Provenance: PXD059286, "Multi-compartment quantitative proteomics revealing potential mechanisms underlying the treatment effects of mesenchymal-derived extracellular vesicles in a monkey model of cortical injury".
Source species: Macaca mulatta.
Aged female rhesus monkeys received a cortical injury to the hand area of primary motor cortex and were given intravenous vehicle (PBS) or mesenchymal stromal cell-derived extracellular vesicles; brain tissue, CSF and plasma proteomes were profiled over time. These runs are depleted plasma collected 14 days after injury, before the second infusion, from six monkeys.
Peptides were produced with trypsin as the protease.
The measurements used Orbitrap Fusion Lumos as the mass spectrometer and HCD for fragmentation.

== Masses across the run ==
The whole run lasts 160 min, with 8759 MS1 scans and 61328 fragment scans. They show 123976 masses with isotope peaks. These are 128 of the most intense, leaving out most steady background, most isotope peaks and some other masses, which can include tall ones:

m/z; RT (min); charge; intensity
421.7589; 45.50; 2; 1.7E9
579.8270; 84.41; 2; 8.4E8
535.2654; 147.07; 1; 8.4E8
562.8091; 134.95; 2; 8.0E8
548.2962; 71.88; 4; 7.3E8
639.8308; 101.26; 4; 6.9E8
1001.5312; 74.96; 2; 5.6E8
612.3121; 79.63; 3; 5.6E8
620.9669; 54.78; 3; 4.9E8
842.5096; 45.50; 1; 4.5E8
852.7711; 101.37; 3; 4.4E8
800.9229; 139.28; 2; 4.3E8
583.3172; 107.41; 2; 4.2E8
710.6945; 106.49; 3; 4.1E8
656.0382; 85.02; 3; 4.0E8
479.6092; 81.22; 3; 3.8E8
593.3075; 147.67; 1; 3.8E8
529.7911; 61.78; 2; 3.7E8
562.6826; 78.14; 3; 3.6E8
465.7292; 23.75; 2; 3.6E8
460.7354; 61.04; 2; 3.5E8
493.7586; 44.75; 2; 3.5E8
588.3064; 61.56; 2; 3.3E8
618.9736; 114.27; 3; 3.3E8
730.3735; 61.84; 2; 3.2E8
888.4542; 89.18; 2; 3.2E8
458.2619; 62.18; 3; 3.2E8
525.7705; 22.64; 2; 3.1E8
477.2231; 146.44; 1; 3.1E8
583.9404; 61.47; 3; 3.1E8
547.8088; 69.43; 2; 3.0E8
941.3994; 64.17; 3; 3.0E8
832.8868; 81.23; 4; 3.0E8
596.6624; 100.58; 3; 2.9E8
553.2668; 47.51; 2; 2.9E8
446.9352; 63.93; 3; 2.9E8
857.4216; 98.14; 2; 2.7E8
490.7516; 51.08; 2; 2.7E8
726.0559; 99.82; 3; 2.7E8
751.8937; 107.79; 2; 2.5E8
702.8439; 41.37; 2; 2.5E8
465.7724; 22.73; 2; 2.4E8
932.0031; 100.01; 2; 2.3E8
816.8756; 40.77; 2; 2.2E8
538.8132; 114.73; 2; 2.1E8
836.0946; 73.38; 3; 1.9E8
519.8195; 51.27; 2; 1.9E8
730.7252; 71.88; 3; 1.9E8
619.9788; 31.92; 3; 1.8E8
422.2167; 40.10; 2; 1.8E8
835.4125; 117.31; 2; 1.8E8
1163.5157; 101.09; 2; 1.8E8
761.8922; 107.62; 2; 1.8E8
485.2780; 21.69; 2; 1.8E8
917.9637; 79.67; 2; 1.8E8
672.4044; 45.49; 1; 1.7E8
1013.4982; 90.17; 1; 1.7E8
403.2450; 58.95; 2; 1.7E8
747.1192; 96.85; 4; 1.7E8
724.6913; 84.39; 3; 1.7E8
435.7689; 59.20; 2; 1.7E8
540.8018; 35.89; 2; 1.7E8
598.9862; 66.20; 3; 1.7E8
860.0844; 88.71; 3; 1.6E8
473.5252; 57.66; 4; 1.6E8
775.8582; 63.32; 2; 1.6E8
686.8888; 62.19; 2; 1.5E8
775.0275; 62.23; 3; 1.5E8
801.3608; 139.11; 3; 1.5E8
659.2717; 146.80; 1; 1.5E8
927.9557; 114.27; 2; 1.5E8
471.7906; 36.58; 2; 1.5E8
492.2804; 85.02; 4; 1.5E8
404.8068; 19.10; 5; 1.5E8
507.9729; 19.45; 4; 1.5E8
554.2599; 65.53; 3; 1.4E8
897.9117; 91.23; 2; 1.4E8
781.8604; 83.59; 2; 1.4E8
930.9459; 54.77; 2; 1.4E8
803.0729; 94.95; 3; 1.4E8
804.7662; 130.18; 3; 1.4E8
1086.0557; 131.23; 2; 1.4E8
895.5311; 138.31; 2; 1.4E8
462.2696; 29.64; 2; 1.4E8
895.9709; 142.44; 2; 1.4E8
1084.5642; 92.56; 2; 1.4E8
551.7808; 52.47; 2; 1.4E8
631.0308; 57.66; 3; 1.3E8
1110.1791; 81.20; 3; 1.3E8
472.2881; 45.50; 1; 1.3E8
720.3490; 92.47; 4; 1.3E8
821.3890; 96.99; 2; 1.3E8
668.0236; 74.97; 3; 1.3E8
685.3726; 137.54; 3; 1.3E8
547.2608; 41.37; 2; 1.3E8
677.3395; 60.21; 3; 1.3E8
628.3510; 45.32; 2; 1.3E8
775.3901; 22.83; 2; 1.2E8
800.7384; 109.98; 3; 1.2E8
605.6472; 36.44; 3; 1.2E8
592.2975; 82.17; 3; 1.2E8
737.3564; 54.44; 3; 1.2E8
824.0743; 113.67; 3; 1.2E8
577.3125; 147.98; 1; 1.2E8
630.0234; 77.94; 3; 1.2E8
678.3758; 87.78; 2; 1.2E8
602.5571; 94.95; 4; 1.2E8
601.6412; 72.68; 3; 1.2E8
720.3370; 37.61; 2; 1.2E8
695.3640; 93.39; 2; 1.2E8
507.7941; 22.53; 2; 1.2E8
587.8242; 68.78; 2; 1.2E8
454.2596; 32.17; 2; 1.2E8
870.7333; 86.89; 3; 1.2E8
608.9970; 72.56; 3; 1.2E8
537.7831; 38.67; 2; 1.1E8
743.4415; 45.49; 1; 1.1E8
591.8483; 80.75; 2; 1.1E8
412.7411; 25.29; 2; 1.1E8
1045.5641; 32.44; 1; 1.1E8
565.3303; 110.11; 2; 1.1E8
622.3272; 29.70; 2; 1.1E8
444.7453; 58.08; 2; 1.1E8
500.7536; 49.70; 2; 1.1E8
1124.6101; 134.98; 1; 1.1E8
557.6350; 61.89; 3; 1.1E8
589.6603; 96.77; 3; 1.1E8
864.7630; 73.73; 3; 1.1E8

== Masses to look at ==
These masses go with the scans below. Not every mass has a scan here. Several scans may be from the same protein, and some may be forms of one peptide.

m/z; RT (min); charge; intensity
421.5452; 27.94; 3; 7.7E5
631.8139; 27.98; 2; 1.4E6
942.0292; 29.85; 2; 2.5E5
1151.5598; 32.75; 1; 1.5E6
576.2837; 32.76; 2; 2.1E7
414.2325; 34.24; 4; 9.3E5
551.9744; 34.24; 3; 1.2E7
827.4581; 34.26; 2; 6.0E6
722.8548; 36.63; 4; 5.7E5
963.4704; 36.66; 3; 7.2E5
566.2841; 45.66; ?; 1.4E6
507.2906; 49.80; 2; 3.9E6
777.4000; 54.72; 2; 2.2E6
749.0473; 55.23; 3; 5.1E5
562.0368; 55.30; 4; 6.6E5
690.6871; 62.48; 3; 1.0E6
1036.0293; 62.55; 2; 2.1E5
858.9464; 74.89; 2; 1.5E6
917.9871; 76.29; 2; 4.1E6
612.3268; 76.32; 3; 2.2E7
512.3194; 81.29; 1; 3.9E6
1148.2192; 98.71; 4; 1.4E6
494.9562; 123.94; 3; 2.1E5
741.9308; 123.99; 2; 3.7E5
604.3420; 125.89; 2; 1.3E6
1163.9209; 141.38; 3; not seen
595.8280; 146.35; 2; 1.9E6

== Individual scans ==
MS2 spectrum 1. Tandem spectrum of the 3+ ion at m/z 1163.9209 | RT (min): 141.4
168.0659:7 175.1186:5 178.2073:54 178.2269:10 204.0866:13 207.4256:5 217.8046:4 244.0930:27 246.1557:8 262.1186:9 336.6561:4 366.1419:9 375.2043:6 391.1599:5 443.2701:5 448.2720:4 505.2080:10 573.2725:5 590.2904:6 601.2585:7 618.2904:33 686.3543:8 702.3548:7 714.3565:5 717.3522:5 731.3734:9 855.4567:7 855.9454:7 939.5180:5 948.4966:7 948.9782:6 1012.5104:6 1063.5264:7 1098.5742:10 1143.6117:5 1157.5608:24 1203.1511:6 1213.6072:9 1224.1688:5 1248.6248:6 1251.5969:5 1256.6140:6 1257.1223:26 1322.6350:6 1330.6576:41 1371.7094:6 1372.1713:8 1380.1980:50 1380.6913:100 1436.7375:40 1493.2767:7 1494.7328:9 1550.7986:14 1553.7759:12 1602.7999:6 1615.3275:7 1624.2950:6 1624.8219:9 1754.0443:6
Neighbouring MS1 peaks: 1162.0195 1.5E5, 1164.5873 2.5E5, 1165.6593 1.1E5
Possible identities:
#1 DQFNLIVFSTEATQWRPSLVPASAENVNEAR: 0.99
Matched peaks: 175.12 -> y1 | 244.09 -> b2 | 246.16 -> y2 | 262.12 -> internal-FN | 375.20 -> y3 | 391.16 -> b3 | 505.21 -> b4 | 590.29 -> a5 | 601.26 -> b5-NH3 | 618.29 -> b5 | 702.35 -> y6 | 714.36 -> b6-NH3 | 731.37 -> b6 | 855.46 -> y16(2+) | 948.50 -> y17(2+) | 1012.51 -> y18(2+) | 1098.57 -> y20(2+) | 1157.56 -> y11 | 1213.61 -> y22(2+) | 1248.62 -> y23-NH3(2+) | 1256.61 -> y12 | 1257.12 -> y23(2+) | 1330.66 -> y24(2+) | 1380.20 -> y25(2+) | 1380.69 -> y25(2+) isotope | 1436.74 -> y26(2+) | 1493.28 -> y27(2+) | 1553.78 -> y15 | 1615.33 -> y29-NH3(2+)

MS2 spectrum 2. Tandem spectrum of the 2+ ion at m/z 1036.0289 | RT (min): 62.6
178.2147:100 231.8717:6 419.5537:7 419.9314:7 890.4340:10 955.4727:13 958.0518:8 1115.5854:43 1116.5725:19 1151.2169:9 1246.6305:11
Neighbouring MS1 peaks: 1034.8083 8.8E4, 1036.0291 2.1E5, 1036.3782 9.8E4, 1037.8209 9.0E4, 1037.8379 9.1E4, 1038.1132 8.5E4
Possible identities:
#1 YYLQGAKMPKPEASFSPR isolated at M+1: 0.60
#2 other: 0.40
Matched peaks: 890.43 -> y8 | 955.47 -> b8 | 1115.59 -> y10 | 1246.63 -> y11

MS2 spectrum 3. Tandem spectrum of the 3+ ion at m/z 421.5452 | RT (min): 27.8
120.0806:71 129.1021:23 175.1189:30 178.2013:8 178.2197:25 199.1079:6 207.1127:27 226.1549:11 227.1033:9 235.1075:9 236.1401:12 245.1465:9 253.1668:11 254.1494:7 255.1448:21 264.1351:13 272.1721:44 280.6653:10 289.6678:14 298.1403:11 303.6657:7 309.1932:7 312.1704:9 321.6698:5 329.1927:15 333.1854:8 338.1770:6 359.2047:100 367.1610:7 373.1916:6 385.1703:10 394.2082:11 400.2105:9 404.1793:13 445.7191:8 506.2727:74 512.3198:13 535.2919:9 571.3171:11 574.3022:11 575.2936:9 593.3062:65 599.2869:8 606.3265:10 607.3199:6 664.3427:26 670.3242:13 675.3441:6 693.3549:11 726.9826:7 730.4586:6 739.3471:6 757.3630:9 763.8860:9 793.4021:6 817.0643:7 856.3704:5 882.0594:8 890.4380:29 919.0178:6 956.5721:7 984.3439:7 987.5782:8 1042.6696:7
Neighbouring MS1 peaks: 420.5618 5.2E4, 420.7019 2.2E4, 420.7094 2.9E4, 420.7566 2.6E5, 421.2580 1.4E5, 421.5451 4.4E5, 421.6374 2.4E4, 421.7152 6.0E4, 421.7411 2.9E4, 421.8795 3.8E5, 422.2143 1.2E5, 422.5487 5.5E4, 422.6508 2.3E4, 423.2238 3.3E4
Possible identities:
#1 M(ox)PKPEASFSPR: 0.99
Matched peaks: 120.08 -> immonium F | 175.12 -> y1 | 199.11 -> internal-PE-CO | 207.11 -> internal-SF-CO | 226.15 -> internal-PK | 227.10 -> internal-PE | 235.11 -> internal-SF | 255.14 -> y2-NH3 | 272.17 -> y2 | 298.14 -> internal-PEA | 309.19 -> b3-CH4SO | 359.20 -> y3 | 373.19 -> b3 | 385.17 -> internal-PEAS | 400.21 -> parent-CH4SO(3+) | 445.72 -> y8(2+) | 506.27 -> y4 | 535.29 -> b5-CH4SO | 575.29 -> y5-H2O | 593.31 -> y5 | 599.29 -> b5 | 606.33 -> b6-CH4SO | 664.34 -> y6 | 670.32 -> b6 | 693.35 -> b7-CH4SO | 739.35 -> b7-H2O | 757.36 -> b7 | 890.44 -> y8

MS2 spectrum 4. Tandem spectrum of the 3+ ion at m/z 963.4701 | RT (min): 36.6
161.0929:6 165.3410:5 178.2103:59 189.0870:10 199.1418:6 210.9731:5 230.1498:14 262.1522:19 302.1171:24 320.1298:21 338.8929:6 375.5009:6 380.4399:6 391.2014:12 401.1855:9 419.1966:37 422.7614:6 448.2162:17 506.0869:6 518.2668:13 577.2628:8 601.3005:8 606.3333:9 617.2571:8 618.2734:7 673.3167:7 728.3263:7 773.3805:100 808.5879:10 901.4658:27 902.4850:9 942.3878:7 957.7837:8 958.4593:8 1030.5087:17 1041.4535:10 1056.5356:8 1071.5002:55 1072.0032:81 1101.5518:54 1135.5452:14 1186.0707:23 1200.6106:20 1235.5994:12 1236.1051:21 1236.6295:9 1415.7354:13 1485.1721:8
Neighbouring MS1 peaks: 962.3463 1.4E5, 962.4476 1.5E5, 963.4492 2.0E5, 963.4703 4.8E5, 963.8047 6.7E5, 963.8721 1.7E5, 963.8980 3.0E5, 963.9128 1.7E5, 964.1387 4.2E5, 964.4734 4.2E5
Possible identities:
#1 TSMVVTKPEDQEQSQVAEKPVEGESR: 0.99
Matched peaks: 161.09 -> a2 | 189.09 -> b2 | 230.15 -> internal-TK | 262.15 -> y2 | 302.12 -> b3-H2O | 320.13 -> b3 | 391.20 -> y3 | 401.19 -> b4-H2O | 419.20 -> b4 | 448.22 -> y4 | 518.27 -> b5 | 577.26 -> y5 | 601.30 -> b6-H2O | 673.32 -> b12(2+) | 773.38 -> y7 | 901.47 -> y8 | 957.78 -> parent-NH3(3+) | 958.46 -> y17(2+) | 1030.51 -> y9 | 1071.50 -> y19(2+) | 1072.00 -> y19(2+) isotope | 1101.55 -> y10 | 1135.55 -> y20(2+) | 1186.07 -> y21(2+) | 1200.61 -> y11 | 1235.60 -> y22(2+) | 1236.11 -> y22(2+) isotope | 1415.74 -> y13

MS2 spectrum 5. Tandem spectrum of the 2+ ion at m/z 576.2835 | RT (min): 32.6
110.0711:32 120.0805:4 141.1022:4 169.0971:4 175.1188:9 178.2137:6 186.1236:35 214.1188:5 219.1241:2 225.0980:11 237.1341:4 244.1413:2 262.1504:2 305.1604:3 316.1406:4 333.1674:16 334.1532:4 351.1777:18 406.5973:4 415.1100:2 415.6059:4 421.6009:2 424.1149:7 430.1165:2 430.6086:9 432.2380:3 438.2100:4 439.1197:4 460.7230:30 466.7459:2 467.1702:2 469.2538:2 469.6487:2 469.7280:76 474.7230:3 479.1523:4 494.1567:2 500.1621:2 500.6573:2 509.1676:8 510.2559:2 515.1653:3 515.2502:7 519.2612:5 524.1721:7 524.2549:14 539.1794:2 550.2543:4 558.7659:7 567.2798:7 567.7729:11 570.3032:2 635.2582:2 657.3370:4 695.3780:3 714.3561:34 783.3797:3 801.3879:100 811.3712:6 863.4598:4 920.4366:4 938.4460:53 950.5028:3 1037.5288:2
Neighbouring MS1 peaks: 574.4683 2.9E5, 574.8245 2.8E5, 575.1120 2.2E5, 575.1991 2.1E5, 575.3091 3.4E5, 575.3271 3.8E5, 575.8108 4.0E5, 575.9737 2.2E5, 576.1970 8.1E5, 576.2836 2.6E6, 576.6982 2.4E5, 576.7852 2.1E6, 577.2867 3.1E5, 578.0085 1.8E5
Possible identities:
#1 NVHSGSTFFR: 0.99
Matched peaks: 110.07 -> immonium H | 120.08 -> immonium F | 175.12 -> y1 | 186.12 -> a2 | 214.12 -> b2 | 225.10 -> internal-HS | 237.13 -> internal-VH | 305.16 -> y2-NH3 | 333.17 -> b3-H2O | 334.15 -> b3-NH3 | 351.18 -> b3 | 438.21 -> b4 | 460.72 -> y8-H2O(2+) | 469.25 -> y3 | 469.73 -> y8(2+) | 510.26 -> y9-H2O(2+) | 519.26 -> y9(2+) | 567.28 -> parent-H2O(2+) | 567.77 -> parent-NH3(2+) | 570.30 -> y4 | 657.34 -> y5 | 714.36 -> y6 | 783.38 -> y7-H2O | 801.39 -> y7 | 920.44 -> y8-H2O | 938.45 -> y8

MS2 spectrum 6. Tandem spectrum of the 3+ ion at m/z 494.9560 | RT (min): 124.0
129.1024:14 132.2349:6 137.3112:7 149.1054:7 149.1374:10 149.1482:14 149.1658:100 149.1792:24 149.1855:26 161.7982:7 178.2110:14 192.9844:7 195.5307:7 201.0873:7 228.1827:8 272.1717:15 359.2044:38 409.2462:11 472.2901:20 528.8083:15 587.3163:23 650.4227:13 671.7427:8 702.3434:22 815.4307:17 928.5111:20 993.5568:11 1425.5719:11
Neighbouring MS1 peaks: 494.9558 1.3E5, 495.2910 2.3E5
Possible identities:
#1 EALIKILDDLSPR: 0.99
Matched peaks: 201.09 -> b2 | 272.17 -> y2 | 359.20 -> y3 | 409.25 -> b4-H2O | 472.29 -> y4 | 528.81 -> y9(2+) | 587.32 -> y5 | 650.42 -> b6-H2O | 702.34 -> y6 | 815.43 -> y7 | 928.51 -> y8 | 993.56 -> b9-H2O

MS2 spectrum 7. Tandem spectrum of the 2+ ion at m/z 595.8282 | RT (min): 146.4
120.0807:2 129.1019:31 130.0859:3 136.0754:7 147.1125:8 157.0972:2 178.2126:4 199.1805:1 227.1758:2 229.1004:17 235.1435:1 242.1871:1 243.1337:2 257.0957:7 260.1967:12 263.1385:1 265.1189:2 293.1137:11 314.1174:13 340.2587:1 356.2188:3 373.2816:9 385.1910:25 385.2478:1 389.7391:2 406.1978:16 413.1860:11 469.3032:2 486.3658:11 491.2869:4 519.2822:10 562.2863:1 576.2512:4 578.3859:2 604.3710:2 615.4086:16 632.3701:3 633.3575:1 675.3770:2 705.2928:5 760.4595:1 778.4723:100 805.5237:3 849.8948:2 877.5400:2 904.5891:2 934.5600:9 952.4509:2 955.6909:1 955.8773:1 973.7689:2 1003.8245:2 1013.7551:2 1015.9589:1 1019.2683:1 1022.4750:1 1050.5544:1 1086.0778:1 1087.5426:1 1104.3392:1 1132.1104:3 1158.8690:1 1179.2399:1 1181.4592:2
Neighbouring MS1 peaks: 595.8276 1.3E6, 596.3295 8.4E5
Possible identities:
#1 C(pyrocam)LGVYELLLK: 0.75
#2 other: 0.25
Matched peaks: 129.10 -> y1-H2O | 130.09 -> y1-NH3 | 136.08 -> immonium Y | 147.11 -> y1 | 157.10 -> internal-GV | 199.18 -> internal-LL-CO | 227.18 -> internal-LL | 229.10 -> a2 | 235.14 -> internal-VY-CO | 242.19 -> y2-H2O | 243.13 -> internal-EL | 257.10 -> b2 | 260.20 -> y2 | 263.14 -> internal-VY | 265.12 -> internal-YE-CO | 293.11 -> internal-YE | 314.12 -> b3 | 340.26 -> internal-LLL | 356.22 -> internal-ELL | 373.28 -> y3 | 385.19 -> a4 | 389.74 -> y6(2+) | 406.20 -> internal-YEL | 413.19 -> b4 | 469.30 -> internal-ELLL | 486.37 -> y4 | 519.28 -> internal-YELL | 576.25 -> b5 | 615.41 -> y5 | 705.29 -> b6 | 760.46 -> y6-H2O | 778.47 -> y6 | 877.54 -> y7 | 934.56 -> y8

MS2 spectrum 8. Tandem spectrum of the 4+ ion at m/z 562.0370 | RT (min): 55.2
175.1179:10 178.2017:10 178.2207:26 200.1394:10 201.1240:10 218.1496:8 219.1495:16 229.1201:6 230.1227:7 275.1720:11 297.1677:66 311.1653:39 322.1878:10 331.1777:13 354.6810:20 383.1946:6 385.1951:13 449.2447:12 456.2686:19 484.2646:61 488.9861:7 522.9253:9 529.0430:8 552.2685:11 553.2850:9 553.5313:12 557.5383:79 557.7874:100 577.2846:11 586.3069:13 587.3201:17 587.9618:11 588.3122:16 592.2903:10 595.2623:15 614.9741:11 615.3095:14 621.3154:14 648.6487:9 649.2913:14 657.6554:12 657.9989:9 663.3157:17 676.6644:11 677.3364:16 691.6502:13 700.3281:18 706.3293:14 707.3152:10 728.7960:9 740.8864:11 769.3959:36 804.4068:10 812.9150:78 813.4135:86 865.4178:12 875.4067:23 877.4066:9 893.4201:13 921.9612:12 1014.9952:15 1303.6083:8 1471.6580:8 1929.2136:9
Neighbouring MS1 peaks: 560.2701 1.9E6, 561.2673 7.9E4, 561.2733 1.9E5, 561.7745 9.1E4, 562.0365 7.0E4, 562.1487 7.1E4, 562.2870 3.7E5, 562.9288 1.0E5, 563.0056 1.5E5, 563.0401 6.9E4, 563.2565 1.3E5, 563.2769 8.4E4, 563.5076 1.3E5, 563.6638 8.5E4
Possible identities:
#1 NRNVHSGSTFFRYYLQGAK: 0.99
Matched peaks: 200.14 -> y2-H2O | 201.12 -> y2-NH3 | 218.15 -> y2 | 275.17 -> y3 | 311.17 -> b5(2+) | 354.68 -> b6(2+) | 383.19 -> b7(2+) | 385.20 -> b3 | 456.27 -> a4 | 484.26 -> b4 | 522.93 -> b13(3+) | 557.54 -> parent-H2O(4+) | 557.79 -> parent-NH3(4+) | 577.28 -> b14(3+) | 587.96 -> y15(3+) | 614.97 -> b15(3+) | 615.31 -> b15(3+) isotope | 621.32 -> b5 | 657.66 -> b16(3+) | 676.66 -> b17(3+) | 740.89 -> y12(2+) | 769.40 -> y13(2+) | 804.41 -> y14-NH3(2+) | 812.92 -> y14(2+) | 813.41 -> y14(2+) isotope | 865.42 -> b14(2+) | 921.96 -> b15(2+)

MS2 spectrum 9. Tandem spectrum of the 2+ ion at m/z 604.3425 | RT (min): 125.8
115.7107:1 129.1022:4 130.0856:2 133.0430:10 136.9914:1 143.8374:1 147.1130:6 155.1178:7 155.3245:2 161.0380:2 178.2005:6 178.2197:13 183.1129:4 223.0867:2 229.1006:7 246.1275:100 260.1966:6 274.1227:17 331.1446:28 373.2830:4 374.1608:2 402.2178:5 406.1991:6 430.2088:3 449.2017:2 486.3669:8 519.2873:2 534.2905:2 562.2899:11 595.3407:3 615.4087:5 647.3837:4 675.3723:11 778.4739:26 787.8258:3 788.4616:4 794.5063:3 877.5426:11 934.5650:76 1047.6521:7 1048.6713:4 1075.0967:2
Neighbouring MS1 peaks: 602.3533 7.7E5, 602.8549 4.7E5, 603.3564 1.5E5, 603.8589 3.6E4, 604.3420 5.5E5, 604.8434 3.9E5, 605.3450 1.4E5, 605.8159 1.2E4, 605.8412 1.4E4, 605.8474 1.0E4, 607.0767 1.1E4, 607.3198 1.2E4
Possible identities:
#1 C(cam)LGVYELLLK: 0.99
Matched peaks: 129.10 -> y1-H2O | 130.09 -> y1-NH3 | 133.04 -> a1 | 147.11 -> y1 | 246.13 -> a2 | 260.20 -> y2 | 274.12 -> b2 | 331.14 -> b3 | 373.28 -> y3 | 402.22 -> a4 | 406.20 -> internal-YEL | 430.21 -> b4 | 449.20 -> internal-GVYE | 486.37 -> y4 | 519.29 -> internal-YELL | 595.34 -> parent-H2O(2+) | 615.41 -> y5 | 778.47 -> y6 | 877.54 -> y7 | 934.57 -> y8 | 1047.65 -> y9

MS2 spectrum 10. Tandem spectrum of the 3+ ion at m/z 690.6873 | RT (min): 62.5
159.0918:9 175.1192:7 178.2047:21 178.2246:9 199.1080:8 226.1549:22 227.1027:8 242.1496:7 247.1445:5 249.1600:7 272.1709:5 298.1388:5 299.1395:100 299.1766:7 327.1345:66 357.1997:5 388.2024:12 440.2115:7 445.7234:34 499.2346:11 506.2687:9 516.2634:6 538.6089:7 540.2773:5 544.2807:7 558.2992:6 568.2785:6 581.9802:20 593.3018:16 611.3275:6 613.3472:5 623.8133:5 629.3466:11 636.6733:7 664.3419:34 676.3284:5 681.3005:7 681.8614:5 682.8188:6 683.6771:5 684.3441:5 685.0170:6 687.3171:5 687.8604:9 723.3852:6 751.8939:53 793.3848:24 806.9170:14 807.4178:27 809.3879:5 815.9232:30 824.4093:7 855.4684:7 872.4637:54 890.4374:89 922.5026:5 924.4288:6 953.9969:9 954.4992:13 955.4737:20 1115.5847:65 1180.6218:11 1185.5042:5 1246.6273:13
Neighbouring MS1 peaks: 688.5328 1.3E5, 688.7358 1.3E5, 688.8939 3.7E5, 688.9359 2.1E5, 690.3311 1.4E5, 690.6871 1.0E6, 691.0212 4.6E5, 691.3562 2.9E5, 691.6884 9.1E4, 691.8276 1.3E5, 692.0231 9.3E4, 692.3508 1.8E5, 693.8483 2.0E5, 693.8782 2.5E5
Relative to scan 3, the neutral mass is about 807.43 Da heavier. The peaks in common include that scan's y1, y2, y4, y5, y6, y8 and y8(2+). Shifted by that mass: that scan's b3 to 1180.62 (b10 here).
Possible identities:
#1 YYLQGAKMPKPEASFSPR: 0.99
Matched peaks: 175.12 -> y1 | 199.11 -> internal-PE-CO | 226.15 -> internal-PK | 227.10 -> internal-PE | 242.15 -> internal-LQ | 272.17 -> y2 | 298.14 -> internal-PEA | 299.14 -> a2 | 327.13 -> b2 | 388.20 -> internal-GAKM | 445.72 -> y8(2+) | 506.27 -> y4 | 544.28 -> y15(3+) | 558.30 -> y10(2+) | 568.28 -> b4 | 581.98 -> y16(3+) | 593.30 -> y5 | 623.81 -> y11(2+) | 664.34 -> y6 | 685.02 -> parent-NH3(3+) | 687.86 -> y12(2+) | 723.39 -> y13(2+) | 751.89 -> y14(2+) | 793.38 -> y7 | 806.92 -> y15-H2O(2+) | 807.42 -> y15-H2O(2+) isotope | 815.92 -> y15(2+) | 872.46 -> y16(2+) | 890.44 -> y8 | 954.00 -> y17(2+) | 954.50 -> y17(2+) isotope | 955.47 -> b8 | 1115.58 -> y10 | 1180.62 -> b10 | 1246.63 -> y11

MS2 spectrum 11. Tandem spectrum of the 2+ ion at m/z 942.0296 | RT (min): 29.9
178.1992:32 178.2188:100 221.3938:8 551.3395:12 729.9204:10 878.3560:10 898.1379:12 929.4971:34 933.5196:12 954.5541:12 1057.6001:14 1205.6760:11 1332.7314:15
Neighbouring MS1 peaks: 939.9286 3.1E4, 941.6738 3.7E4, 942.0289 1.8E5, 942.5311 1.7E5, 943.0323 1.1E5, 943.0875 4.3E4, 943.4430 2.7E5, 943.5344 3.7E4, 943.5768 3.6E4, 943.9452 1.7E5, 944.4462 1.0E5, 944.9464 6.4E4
Possible identities:
#1 TKAHIQFKPTLSQQQK: 0.60
#2 other: 0.40
Matched peaks: 551.34 -> b5 | 929.50 -> y8 | 933.52 -> parent-NH3(2+) | 954.55 -> b8 | 1057.60 -> y9 | 1332.73 -> y11

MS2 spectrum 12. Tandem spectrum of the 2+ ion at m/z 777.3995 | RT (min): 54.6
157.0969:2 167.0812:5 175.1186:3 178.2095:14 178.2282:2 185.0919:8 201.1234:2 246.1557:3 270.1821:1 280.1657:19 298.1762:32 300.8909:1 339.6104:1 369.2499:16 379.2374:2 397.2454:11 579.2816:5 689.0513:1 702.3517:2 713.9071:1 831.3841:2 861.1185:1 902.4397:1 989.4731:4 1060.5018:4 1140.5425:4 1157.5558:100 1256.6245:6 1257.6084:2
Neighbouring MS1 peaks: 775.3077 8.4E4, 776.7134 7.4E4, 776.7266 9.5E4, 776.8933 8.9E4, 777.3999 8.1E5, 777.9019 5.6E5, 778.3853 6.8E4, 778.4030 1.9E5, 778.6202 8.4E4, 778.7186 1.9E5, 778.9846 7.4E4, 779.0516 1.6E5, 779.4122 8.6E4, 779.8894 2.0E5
Relative to scan 1, this peptide measures about 1935.96 Da lighter. The peaks in common include that scan's y1, y2, y6, y11 and y12.
Possible identities:
#1 PSLVPASAENVNEAR: 0.99
Matched peaks: 157.10 -> a2 | 167.08 -> b2-H2O | 175.12 -> y1 | 185.09 -> b2 | 201.12 -> internal-SL | 246.16 -> y2 | 270.18 -> a3 | 280.17 -> b3-H2O | 298.18 -> b3 | 369.25 -> a4 | 379.24 -> b4-H2O | 397.25 -> b4 | 579.28 -> y11(2+) | 702.35 -> y6 | 902.44 -> y8 | 989.47 -> y9 | 1060.50 -> y10 | 1157.56 -> y11 | 1256.62 -> y12

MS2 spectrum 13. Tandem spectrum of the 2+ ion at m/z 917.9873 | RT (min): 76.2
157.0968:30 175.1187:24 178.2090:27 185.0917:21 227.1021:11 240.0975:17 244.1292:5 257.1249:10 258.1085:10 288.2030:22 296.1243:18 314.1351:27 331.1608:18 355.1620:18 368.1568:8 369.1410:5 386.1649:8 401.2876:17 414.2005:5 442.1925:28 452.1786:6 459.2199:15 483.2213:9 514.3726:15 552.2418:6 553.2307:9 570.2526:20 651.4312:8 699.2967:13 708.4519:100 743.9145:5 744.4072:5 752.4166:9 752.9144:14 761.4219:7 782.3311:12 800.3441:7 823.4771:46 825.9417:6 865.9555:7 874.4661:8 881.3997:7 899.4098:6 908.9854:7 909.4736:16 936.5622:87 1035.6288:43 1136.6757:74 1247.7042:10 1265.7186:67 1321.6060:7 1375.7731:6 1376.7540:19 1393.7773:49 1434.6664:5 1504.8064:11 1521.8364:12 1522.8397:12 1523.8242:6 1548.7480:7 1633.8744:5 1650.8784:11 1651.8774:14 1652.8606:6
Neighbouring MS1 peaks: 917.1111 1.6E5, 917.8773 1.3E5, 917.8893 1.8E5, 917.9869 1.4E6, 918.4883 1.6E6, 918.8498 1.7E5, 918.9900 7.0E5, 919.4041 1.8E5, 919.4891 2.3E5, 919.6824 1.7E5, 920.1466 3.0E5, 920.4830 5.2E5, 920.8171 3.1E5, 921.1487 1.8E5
Possible identities:
#1 SPEQQETVLDGHLIIR: 0.99
Matched peaks: 157.10 -> a2 | 175.12 -> y1 | 185.09 -> b2 | 227.10 -> internal-PE | 240.10 -> internal-EQ-H2O | 257.12 -> internal-QQ | 258.11 -> internal-EQ | 288.20 -> y2 | 296.12 -> b3-H2O | 314.14 -> b3 | 355.16 -> internal-PEQ | 368.16 -> internal-EQQ-H2O | 386.16 -> internal-EQQ | 401.29 -> y3 | 414.20 -> a4 | 442.19 -> b4 | 483.22 -> internal-PEQQ | 514.37 -> y4 | 552.24 -> b5-H2O | 570.25 -> b5 | 651.43 -> y5 | 699.30 -> b6 | 708.45 -> y6 | 752.42 -> y13-H2O(2+) | 752.91 -> y13-NH3(2+) | 761.42 -> y13(2+) | 782.33 -> b7-H2O | 800.34 -> b7 | 823.48 -> y7 | 825.94 -> y14(2+) | 865.96 -> y15-NH3(2+) | 874.47 -> y15(2+) | 881.40 -> b8-H2O | 899.41 -> b8 | 908.99 -> parent-H2O(2+) | 909.47 -> parent-NH3(2+) | 936.56 -> y8 | 1035.63 -> y9 | 1136.68 -> y10 | 1247.70 -> y11-H2O | 1265.72 -> y11 | 1321.61 -> b12 | 1375.77 -> y12-H2O | 1376.75 -> y12-NH3 | 1393.78 -> y12 | 1504.81 -> y13-NH3 | 1521.84 -> y13 | 1522.84 -> y13 isotope | 1650.88 -> y14 | 1651.88 -> y14 isotope

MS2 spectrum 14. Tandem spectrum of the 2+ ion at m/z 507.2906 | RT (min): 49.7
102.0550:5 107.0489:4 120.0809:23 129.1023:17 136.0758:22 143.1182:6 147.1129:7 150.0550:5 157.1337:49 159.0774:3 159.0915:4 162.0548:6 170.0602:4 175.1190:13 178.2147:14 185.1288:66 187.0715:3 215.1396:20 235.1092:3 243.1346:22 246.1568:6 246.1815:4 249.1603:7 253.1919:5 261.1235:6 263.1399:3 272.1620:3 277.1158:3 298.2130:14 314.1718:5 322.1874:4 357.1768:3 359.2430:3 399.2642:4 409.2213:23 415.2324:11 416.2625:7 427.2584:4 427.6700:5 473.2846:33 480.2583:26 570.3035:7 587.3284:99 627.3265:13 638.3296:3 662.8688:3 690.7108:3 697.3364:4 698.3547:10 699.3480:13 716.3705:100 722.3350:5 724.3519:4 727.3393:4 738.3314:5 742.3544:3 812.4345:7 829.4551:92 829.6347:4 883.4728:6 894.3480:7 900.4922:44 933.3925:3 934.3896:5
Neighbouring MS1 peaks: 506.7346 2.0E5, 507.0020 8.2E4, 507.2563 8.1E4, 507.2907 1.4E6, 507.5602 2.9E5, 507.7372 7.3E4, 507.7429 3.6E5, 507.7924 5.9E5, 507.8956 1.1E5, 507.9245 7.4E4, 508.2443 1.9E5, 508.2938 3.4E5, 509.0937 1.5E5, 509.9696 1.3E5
Possible identities: no reliable match

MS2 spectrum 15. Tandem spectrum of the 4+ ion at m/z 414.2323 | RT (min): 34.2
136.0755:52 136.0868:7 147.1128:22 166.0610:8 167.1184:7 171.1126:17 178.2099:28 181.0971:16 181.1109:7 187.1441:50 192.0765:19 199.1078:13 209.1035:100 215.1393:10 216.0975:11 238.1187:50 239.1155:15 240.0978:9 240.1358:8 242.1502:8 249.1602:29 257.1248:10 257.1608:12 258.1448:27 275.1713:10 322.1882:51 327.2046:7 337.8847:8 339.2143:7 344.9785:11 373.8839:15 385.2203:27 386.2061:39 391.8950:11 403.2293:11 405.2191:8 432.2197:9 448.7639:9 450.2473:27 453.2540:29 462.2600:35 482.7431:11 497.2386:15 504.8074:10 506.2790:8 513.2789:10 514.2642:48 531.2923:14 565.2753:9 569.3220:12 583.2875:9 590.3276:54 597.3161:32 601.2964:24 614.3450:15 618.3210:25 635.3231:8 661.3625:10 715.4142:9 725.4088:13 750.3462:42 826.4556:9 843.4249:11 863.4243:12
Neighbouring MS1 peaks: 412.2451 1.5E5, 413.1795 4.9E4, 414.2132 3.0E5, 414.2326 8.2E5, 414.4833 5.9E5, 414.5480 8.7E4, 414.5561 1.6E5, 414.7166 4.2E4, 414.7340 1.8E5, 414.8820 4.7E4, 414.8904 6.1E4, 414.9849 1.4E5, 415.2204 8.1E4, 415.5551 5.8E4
Possible identities:
#1 AHIQFKPTLSQQQK: 0.99
Matched peaks: 147.11 -> y1 | 171.11 -> internal-PT-CO | 181.10 -> internal-PT-H2O | 181.11 -> a2 | 187.14 -> internal-TL-CO | 199.11 -> internal-PT | 209.10 -> b2 | 215.14 -> internal-TL | 216.10 -> internal-SQ | 242.15 -> internal-IQ | 257.12 -> internal-QQ | 257.16 -> y2-H2O | 258.14 -> y2-NH3 | 275.17 -> y2 | 322.19 -> b3 | 327.20 -> internal-KPT | 385.22 -> y3-H2O | 386.21 -> y3-NH3 | 403.23 -> y3 | 450.25 -> b4 | 453.25 -> b8-H2O(2+) | 462.26 -> b8(2+) | 513.28 -> y4-H2O | 514.26 -> y4-NH3 | 531.29 -> y4 | 569.32 -> a5 | 597.32 -> b5 | 601.30 -> y5-NH3 | 618.32 -> y5 | 725.41 -> b6
Probable second peptide in the scan: YITLDEAC(cam)KK (3+), giving 506.28 -> y4 | 635.32 -> y5 | 750.35 -> y6 | 863.42 -> y7

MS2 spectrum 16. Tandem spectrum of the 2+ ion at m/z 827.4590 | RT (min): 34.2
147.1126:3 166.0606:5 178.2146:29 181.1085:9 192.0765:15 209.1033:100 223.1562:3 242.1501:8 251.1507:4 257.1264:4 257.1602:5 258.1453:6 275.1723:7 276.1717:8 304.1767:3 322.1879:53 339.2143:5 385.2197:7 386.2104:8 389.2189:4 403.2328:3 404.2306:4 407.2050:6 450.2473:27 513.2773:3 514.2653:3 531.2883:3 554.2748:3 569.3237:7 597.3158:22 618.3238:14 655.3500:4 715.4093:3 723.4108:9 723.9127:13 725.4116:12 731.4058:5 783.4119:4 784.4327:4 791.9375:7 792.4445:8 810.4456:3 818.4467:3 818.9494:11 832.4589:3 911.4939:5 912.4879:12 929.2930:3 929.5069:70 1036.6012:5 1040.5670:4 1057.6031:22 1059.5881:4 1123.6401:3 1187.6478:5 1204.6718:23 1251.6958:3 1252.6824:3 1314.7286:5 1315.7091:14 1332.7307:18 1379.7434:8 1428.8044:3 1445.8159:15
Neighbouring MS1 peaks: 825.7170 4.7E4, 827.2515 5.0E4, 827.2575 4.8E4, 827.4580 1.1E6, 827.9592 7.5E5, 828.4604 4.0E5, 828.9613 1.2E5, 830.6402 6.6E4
The same neutral mass as scan 15, at another charge and at about the same time. Recurring here: scan 15's b4, b5, b6, y1, y2, y3, y4 and y5.
Possible identities:
#1 AHIQFKPTLSQQQK: 0.99
Matched peaks: 147.11 -> y1 | 181.11 -> a2 | 209.10 -> b2 | 223.16 -> internal-HI-CO | 242.15 -> internal-IQ | 251.15 -> internal-HI | 257.13 -> internal-QQ | 257.16 -> y2-H2O | 258.15 -> y2-NH3 | 275.17 -> y2 | 276.17 -> internal-FK | 304.18 -> b3-H2O | 322.19 -> b3 | 385.22 -> y3-H2O | 389.22 -> internal-IQF | 403.23 -> y3 | 404.23 -> internal-QFK | 450.25 -> b4 | 513.28 -> y4-H2O | 514.27 -> y4-NH3 | 531.29 -> y4 | 569.32 -> a5 | 597.32 -> b5 | 618.32 -> y5 | 723.41 -> y12(2+) | 723.91 -> y12(2+) isotope | 725.41 -> b6 | 731.41 -> y6 | 791.94 -> y13(2+) | 792.44 -> y13(2+) isotope | 818.45 -> parent-H2O(2+) | 818.95 -> parent-NH3(2+) | 832.46 -> y7 | 911.49 -> y8-H2O | 912.49 -> y8-NH3 | 929.51 -> y8 | 1036.60 -> b9 | 1040.57 -> y9-NH3 | 1057.60 -> y9 | 1187.65 -> y10-NH3 | 1204.67 -> y10 | 1251.70 -> b11 | 1314.73 -> y11-H2O | 1315.71 -> y11-NH3 | 1332.73 -> y11 | 1379.74 -> b12 | 1445.82 -> y12

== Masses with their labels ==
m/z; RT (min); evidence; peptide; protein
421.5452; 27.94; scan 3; M(ox)PKPEASFSPR; Inter-alpha-trypsin inhibitor heavy chain 4 (G7ML30)
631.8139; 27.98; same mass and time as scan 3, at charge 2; M(ox)PKPEASFSPR; Inter-alpha-trypsin inhibitor heavy chain 4 (G7ML30)
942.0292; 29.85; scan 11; TKAHIQFKPTLSQQQK (uncertain); Inter-alpha-trypsin inhibitor heavy chain 4 (G7ML30), if the peptide is right
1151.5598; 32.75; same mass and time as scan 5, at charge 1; NVHSGSTFFR; Inter-alpha-trypsin inhibitor heavy chain 4 (G7ML30)
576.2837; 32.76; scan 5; NVHSGSTFFR; Inter-alpha-trypsin inhibitor heavy chain 4 (G7ML30)
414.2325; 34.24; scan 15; AHIQFKPTLSQQQK; Inter-alpha-trypsin inhibitor heavy chain 4 (G7ML30)
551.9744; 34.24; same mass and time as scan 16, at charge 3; AHIQFKPTLSQQQK; Inter-alpha-trypsin inhibitor heavy chain 4 (G7ML30)
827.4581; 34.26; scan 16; AHIQFKPTLSQQQK; Inter-alpha-trypsin inhibitor heavy chain 4 (G7ML30)
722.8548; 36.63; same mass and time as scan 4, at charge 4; TSMVVTKPEDQEQSQVAEKPVEGESR; Inter-alpha-trypsin inhibitor heavy chain 4 (G7ML30)
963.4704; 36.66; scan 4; TSMVVTKPEDQEQSQVAEKPVEGESR; Inter-alpha-trypsin inhibitor heavy chain 4 (G7ML30)
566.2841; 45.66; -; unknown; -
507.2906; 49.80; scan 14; unknown; -
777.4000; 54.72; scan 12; PSLVPASAENVNEAR; Inter-alpha-trypsin inhibitor heavy chain 4 (G7ML30)
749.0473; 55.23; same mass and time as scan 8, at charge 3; NRNVHSGSTFFRYYLQGAK; Inter-alpha-trypsin inhibitor heavy chain 4 (G7ML30)
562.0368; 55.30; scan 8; NRNVHSGSTFFRYYLQGAK; Inter-alpha-trypsin inhibitor heavy chain 4 (G7ML30)
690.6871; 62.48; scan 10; YYLQGAKMPKPEASFSPR; Inter-alpha-trypsin inhibitor heavy chain 4 (G7ML30)
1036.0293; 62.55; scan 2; YYLQGAKMPKPEASFSPR isolated at M+1 (uncertain); Inter-alpha-trypsin inhibitor heavy chain 4 (G7ML30), if the peptide is right
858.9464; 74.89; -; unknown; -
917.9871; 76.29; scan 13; SPEQQETVLDGHLIIR; Inter-alpha-trypsin inhibitor heavy chain 4 (G7ML30)
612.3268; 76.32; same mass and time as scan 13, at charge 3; SPEQQETVLDGHLIIR; Inter-alpha-trypsin inhibitor heavy chain 4 (G7ML30)
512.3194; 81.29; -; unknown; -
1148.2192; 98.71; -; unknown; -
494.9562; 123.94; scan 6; EALIKILDDLSPR; Inter-alpha-trypsin inhibitor heavy chain 4 (G7ML30)
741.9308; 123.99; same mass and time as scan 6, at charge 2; EALIKILDDLSPR; Inter-alpha-trypsin inhibitor heavy chain 4 (G7ML30)
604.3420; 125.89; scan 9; C(cam)LGVYELLLK; Inter-alpha-trypsin inhibitor heavy chain 4 (G7ML30)
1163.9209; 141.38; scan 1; DQFNLIVFSTEATQWRPSLVPASAENVNEAR; Inter-alpha-trypsin inhibitor heavy chain 4 (G7ML30)
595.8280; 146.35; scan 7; C(pyrocam)LGVYELLLK (uncertain); Inter-alpha-trypsin inhibitor heavy chain 4 (G7ML30), if the peptide is right

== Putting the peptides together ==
- Scans 1, 3, 4, 5, 6, 8, 9, 10, 12, 13, 15 and 16: 11 peptides of Inter-alpha-trypsin inhibitor heavy chain 4 (EGK_11564, G7ML30). These scans cover residues 153-162, 211-240, 295-338 and 589-644 of its 931 residues. Scans 2, 7 and 11 may belong here too.